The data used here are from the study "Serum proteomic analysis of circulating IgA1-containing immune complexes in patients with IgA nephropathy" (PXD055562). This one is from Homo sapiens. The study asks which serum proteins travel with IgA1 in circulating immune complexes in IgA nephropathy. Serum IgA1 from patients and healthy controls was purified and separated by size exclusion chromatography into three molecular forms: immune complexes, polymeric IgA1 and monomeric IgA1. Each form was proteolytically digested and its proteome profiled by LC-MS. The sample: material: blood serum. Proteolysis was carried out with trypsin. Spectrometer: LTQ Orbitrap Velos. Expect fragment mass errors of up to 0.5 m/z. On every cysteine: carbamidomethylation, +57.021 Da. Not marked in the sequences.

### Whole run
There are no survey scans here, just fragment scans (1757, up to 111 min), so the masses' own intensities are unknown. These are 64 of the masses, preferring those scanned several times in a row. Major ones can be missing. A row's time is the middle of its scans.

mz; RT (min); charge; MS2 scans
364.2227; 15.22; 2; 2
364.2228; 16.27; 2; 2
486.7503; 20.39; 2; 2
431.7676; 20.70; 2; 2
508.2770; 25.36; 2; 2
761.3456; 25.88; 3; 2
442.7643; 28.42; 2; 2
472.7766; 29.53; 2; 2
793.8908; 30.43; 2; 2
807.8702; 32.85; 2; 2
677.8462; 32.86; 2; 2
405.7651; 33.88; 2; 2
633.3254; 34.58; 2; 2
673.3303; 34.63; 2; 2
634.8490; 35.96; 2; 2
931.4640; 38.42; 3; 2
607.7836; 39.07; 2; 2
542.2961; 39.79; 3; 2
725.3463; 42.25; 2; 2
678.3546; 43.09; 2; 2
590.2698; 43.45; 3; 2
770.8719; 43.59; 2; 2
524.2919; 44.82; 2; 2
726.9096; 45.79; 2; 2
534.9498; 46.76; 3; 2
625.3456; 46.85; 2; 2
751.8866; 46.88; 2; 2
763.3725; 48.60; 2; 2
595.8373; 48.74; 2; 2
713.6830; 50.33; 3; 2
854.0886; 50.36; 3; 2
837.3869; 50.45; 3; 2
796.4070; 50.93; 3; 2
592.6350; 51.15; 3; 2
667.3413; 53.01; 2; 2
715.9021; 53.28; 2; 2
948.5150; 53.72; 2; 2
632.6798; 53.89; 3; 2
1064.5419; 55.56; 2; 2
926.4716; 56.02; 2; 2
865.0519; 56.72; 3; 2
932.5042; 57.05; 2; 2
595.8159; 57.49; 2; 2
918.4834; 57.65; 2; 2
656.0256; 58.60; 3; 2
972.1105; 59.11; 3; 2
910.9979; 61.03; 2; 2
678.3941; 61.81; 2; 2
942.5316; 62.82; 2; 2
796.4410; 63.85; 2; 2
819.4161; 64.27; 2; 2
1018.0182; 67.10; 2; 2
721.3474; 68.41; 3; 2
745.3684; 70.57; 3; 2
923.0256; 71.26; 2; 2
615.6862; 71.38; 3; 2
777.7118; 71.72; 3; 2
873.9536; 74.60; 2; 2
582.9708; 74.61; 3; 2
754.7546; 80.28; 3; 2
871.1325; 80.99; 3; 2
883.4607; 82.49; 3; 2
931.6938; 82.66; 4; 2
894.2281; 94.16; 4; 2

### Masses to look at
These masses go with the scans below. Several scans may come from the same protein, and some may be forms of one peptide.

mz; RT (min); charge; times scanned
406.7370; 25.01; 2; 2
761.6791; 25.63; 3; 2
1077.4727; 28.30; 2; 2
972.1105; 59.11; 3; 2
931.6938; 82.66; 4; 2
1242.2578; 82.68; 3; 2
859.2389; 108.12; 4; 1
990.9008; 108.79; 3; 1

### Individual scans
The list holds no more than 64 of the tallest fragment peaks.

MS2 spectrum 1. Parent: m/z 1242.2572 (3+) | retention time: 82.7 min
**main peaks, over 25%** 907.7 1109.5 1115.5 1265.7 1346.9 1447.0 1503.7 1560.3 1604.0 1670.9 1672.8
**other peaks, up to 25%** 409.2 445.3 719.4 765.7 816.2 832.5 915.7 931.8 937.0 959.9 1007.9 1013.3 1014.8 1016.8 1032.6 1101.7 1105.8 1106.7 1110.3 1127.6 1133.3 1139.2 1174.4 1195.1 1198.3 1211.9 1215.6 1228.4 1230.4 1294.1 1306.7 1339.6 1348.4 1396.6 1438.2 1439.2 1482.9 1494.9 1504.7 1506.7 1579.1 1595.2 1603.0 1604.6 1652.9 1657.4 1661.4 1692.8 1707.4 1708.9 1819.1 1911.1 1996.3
Fragment ions: 907.7 [y8]; 1105.8 [y10]; 1265.7 [y11]; 765.7 [y13++]; 816.2 [y14++]; 959.9 [y17++]; 1016.8 [y18++]; 1174.4 [y20++]; 1346.9 [y23++]; 1396.6 [y24++]; 931.8 [y24+++]; 1447.0 [y25++]; 1503.7 [y26++]; 1560.3 [y27++]; 1604.0 [y28++]; 1672.8 [y29++]; 1115.5 [y29+++]; 1139.2 [y30+++]; 719.4 [b6]; 832.5 [b7]; 1032.6 [b9]; 1506.7 [b13]; 1692.8 [b14]; 1438.2 [y25-H2O++]; 1494.9 [y26-H2O++]; 1661.4 [b29-H2O++]
Suggested sequence: YFAHSILTVSEEEWN[+0.9840]TGETYTCVVAHEALPNR
Assignment confidence: low, 45%
Could also be: YFAHSILTVSEEEWNTGETYTCVVAHEALPN[+0.9840]R (very low, 20%); YFAHSILTVSEEEWNTGETYTCVVAHEALPNR at M+1 (very low, 5%)
Protein: Immunoglobulin heavy constant mu (IGHM, P01871), if the peptide is right

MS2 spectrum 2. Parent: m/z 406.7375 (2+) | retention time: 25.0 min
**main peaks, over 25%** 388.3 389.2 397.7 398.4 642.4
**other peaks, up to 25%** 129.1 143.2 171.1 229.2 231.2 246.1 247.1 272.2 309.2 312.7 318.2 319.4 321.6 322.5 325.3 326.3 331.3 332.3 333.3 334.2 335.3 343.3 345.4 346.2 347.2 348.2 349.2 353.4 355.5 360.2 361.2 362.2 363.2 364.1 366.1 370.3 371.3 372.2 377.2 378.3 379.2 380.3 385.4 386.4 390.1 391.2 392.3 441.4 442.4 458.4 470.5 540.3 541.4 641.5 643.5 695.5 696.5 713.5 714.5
Fragment ions: 272.2 [y2]; 385.4 [y3]; 442.4 [y4]; 371.3 [b4]; 541.4 [b6]; 353.4 [b4-H2O]; 397.7 [parent-H2O++]; 372.2 [b4 isotope]
Suggested sequence: GALEGLPR
Assignment confidence: very low, 35%

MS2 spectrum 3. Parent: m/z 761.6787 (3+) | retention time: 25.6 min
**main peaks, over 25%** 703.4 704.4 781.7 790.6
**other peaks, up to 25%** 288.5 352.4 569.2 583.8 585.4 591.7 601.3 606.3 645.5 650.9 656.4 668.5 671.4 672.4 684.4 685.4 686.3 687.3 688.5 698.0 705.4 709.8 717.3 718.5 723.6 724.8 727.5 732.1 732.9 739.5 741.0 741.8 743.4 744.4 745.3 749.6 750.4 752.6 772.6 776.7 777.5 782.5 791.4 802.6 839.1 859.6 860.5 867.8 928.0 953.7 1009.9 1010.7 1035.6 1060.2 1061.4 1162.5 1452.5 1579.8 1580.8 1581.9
Fragment ions: 606.3 [y6]; 703.4 [y7]; 352.4 [y7++]; 802.6 [y8]; 859.6 [y9]; 671.4 [b5]; 790.6 [b14++]; 685.4 [y7-H2O]; 704.4 [y7 isotope]; 860.5 [y9 isotope]
Suggested sequence: KYTYN[+0.9840]YEAESSSGVPGTADSR
Assignment confidence: very low, 35%
Protein: Apolipoprotein B-100 (APOB, P04114), if the peptide is right

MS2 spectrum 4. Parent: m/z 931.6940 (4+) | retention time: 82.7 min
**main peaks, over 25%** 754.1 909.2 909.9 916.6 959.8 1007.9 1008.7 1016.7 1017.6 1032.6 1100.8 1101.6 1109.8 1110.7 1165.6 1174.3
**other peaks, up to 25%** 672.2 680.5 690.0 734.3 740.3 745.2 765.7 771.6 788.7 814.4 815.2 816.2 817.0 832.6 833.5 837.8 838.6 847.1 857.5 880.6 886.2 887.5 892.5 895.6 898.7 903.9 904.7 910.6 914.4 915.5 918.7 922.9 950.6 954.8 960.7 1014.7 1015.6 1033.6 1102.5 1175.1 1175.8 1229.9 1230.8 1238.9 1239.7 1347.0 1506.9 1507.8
Fragment ions: 880.6 [y15++]; 909.2 [y16++]; 959.8 [y17++]; 1016.7 [y18++]; 1109.8 [y19++]; 1174.3 [y20++]; 1238.9 [y21++]; 832.6 [b7]; 1032.6 [b9]; 1506.9 [b13]; 754.1 [b13++]; 847.1 [b14++]; 954.8 [b16++]; 672.2 [y18-H2O+++]; 814.4 [b7-H2O]; 1101.6 [b10-H2O]; 833.5 [b7 isotope]; 1033.6 [b9 isotope]; 1102.5 [b10-H2O isotope]
Suggested sequence: YFAHSILTVSEEEWNTGETYTCVVAHEALPNR
Assignment confidence: fairly high, 90%
Protein: Immunoglobulin heavy constant mu (IGHM, P01871)

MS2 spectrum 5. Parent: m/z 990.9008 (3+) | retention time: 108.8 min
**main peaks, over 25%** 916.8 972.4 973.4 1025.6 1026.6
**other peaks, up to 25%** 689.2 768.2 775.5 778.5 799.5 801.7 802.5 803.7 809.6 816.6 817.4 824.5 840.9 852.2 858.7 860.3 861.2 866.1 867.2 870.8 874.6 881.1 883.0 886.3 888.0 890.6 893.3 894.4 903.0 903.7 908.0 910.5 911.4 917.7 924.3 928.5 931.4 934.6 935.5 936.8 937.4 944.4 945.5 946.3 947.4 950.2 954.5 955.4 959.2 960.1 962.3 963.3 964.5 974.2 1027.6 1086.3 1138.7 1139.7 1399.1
Fragment ions: 799.5 [y7]; 928.5 [y8]; 1025.6 [y9]; 1138.7 [y10]; 768.2 [y14++]; 775.5 [b14++]; 860.3 [b16++]; 916.8 [b17++]; 973.4 [b18++]; 964.5 [b18-H2O++]; 1026.6 [y9 isotope]; 1139.7 [y10 isotope]
Suggested sequence: VHAN[+0.9840]PLLIDVVTYLVALIPEPSAQQLR
Assignment confidence: low, 60%
Could also be: VHANPLLIDVVTYLVALIPEPSAQQLR at M+1 (very low, 10%)
Deamidation and a 13C precursor both add about 1 Da.
Protein: Apolipoprotein B-100 (APOB, P04114), if the peptide is right

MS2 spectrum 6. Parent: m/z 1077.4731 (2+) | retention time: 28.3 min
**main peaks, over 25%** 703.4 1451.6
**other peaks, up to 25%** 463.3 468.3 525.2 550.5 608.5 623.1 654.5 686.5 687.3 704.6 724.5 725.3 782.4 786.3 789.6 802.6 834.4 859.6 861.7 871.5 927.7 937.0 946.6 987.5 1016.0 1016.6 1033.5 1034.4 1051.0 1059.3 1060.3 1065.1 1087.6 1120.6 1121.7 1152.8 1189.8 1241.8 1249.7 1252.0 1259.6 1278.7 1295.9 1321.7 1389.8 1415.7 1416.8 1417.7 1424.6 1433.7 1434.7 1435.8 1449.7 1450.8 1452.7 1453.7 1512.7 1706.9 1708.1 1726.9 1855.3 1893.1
Fragment ions: 703.4 [y7]; 802.6 [y8]; 859.6 [y9]; 946.6 [y10]; 1033.5 [y11]; 1120.6 [y12]; 1249.7 [y13]; 1449.7 [y15]; 1726.9 [y17]; 834.4 [b6]; 1034.4 [b8]; 1451.6 [b13]; 686.5 [y7-NH3]; 1278.7 [b11-NH3]; 1433.7 [b13-H2O]; 704.6 [y7 isotope]; 1434.7 [b13-H2O isotope]; 1450.8 [y15 isotope]; 1452.7 [b13 isotope]
Suggested sequence: YTYNYEAESSSGVPGTADSR
Assignment confidence: high, 99%
Protein: Apolipoprotein B-100 (APOB, P04114)

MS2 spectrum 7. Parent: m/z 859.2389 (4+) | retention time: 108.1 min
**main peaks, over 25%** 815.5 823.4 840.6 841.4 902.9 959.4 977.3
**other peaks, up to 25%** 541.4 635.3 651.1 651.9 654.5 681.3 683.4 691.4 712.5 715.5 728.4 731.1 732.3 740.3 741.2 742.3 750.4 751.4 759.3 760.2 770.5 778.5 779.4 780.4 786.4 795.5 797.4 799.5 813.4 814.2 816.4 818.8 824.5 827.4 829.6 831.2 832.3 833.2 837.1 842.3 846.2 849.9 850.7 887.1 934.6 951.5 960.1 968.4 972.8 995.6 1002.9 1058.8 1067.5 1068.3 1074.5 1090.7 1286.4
Fragment ions: 635.3 [y5]; 750.4 [y6]; 977.3 [y17++]; 728.4 [b7]; 841.4 [b8]; 691.4 [b13++]; 741.2 [b14++]; 846.2 [b16++]; 1002.9 [b19++]; 1067.5 [b20++]; 1286.4 [b24++]; 1074.5 [y9-NH3]; 823.4 [b8-H2O]; 837.1 [b16-H2O++]; 902.9 [b17++ or y24+++]; 751.4 [y6 isotope]; 824.5 [b8-H2O isotope]; 842.3 [b8 isotope]
Suggested sequence: TLADLTLLDSPIKVPLLLSEPIN[+0.9840]IIDALEM[+15.9949]R
Assignment confidence: very low, 30%
Could also be: TLADLTLLDSPIKVPLLLSEPINIIDALEM[+15.9949]R at M+1 (very low, 20%)
Deamidation and a 13C precursor both add about 1 Da.
Protein: Apolipoprotein B-100 (APOB, P04114), if the peptide is right

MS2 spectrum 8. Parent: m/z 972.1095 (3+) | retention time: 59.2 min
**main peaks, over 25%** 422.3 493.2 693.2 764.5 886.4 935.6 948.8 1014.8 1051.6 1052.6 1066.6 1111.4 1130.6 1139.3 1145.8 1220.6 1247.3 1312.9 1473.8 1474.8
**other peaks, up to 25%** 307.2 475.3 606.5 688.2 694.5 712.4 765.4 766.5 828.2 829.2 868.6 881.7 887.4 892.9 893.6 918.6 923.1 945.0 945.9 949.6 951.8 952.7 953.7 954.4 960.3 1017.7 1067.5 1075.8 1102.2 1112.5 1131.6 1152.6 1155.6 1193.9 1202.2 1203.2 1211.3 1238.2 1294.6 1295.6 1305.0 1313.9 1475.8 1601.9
Fragment ions: 307.2 [y2]; 422.3 [y3]; 493.2 [y4]; 606.5 [y5]; 764.5 [y7]; 893.6 [y8]; 1051.6 [y10]; 1152.6 [y11]; 892.9 [y16++]; 949.6 [y17++]; 1220.6 [y23++]; 475.3 [b5]; 1017.7 [b11]; 1130.6 [b12]; 688.2 [b14++]; 1473.8 [b15]; 1247.3 [b25++]; 1294.6 [y12-H2O]; 868.6 [b10-H2O]; 1238.2 [b25-H2O++]; 1111.4 [b22++ or y20-H2O++]; 765.4 [y7 isotope]; 1131.6 [b12 isotope]; 1474.8 [b15 isotope]
Suggested sequence: AAFGQGSGPIMLDEVQ[+0.9840]CTGTEASLADCK
Assignment confidence: low, 50%
Could also be: AAFGQGSGPIMLDEVQCTGTEASLADCK at M+1 (low, 40%)
Deamidation and a 13C precursor both add about 1 Da.
Protein: Galectin-3-binding protein (LGALS3BP, Q08380)

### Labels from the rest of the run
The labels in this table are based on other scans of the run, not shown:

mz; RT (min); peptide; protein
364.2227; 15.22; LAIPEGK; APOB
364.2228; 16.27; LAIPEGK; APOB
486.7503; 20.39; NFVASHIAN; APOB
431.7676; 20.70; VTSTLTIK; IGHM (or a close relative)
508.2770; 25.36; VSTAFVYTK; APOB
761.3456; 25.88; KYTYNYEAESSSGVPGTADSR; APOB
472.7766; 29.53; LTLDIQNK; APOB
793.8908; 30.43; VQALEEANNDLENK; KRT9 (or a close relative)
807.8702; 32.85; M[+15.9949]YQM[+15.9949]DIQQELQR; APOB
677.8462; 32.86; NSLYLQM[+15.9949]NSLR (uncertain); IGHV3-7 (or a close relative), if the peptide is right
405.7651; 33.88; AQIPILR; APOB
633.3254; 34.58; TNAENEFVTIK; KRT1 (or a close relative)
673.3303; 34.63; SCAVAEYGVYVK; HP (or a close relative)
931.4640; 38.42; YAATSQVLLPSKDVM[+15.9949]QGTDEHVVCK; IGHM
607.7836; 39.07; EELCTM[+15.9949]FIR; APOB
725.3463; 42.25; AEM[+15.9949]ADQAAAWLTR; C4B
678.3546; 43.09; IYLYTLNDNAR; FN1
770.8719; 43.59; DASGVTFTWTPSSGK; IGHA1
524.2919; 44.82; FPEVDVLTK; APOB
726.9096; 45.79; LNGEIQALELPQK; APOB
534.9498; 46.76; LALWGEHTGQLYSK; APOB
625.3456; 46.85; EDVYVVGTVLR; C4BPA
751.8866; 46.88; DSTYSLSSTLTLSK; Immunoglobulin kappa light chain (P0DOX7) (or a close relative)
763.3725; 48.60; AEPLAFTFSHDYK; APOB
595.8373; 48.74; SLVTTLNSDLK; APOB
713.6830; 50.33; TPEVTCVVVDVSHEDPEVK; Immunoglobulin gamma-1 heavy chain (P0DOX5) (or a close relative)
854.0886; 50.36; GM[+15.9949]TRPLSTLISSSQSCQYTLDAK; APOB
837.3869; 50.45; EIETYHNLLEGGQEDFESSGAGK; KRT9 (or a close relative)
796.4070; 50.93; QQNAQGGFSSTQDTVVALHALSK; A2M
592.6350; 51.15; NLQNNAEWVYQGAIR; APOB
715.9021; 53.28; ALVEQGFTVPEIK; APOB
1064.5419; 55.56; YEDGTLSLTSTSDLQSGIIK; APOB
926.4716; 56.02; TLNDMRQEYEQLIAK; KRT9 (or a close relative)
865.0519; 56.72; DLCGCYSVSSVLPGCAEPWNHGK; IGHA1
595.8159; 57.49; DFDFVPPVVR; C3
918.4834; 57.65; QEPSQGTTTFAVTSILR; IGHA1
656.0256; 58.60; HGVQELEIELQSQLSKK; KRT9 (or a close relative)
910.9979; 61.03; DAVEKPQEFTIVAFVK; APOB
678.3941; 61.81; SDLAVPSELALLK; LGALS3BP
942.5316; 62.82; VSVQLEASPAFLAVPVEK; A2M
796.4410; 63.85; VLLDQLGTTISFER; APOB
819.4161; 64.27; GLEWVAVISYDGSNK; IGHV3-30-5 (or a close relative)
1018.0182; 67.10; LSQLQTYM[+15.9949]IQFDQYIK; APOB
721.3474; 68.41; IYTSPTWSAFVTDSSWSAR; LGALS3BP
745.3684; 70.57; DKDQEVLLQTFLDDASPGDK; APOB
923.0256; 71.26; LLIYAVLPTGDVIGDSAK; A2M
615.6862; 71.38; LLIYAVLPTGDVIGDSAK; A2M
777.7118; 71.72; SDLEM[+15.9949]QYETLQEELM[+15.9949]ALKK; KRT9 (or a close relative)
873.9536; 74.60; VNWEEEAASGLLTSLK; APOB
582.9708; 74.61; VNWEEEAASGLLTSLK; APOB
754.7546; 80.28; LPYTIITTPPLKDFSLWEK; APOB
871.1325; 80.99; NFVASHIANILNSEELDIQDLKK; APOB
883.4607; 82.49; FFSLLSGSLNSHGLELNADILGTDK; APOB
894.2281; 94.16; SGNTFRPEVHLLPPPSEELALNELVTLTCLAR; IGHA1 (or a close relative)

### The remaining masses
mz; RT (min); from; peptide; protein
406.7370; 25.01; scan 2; GALEGLPR (only a guess); -
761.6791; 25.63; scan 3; KYTYN[+0.9840]YEAESSSGVPGTADSR (only a guess); APOB, if the peptide is right
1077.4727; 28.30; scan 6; YTYNYEAESSSGVPGTADSR; APOB
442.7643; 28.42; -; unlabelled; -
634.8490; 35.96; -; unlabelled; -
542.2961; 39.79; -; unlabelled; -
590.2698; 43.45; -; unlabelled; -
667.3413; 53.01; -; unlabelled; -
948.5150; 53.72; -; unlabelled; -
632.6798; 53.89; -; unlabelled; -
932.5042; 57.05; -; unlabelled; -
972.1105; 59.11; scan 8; AAFGQGSGPIMLDEVQ[+0.9840]CTGTEASLADCK (uncertain); LGALS3BP
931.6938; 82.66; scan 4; YFAHSILTVSEEEWNTGETYTCVVAHEALPNR; IGHM
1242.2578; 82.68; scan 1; YFAHSILTVSEEEWN[+0.9840]TGETYTCVVAHEALPNR (only a guess); IGHM, if the peptide is right
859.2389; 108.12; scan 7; TLADLTLLDSPIKVPLLLSEPIN[+0.9840]IIDALEM[+15.9949]R (only a guess); APOB, if the peptide is right
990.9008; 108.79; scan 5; VHAN[+0.9840]PLLIDVVTYLVALIPEPSAQQLR (uncertain); APOB, if the peptide is right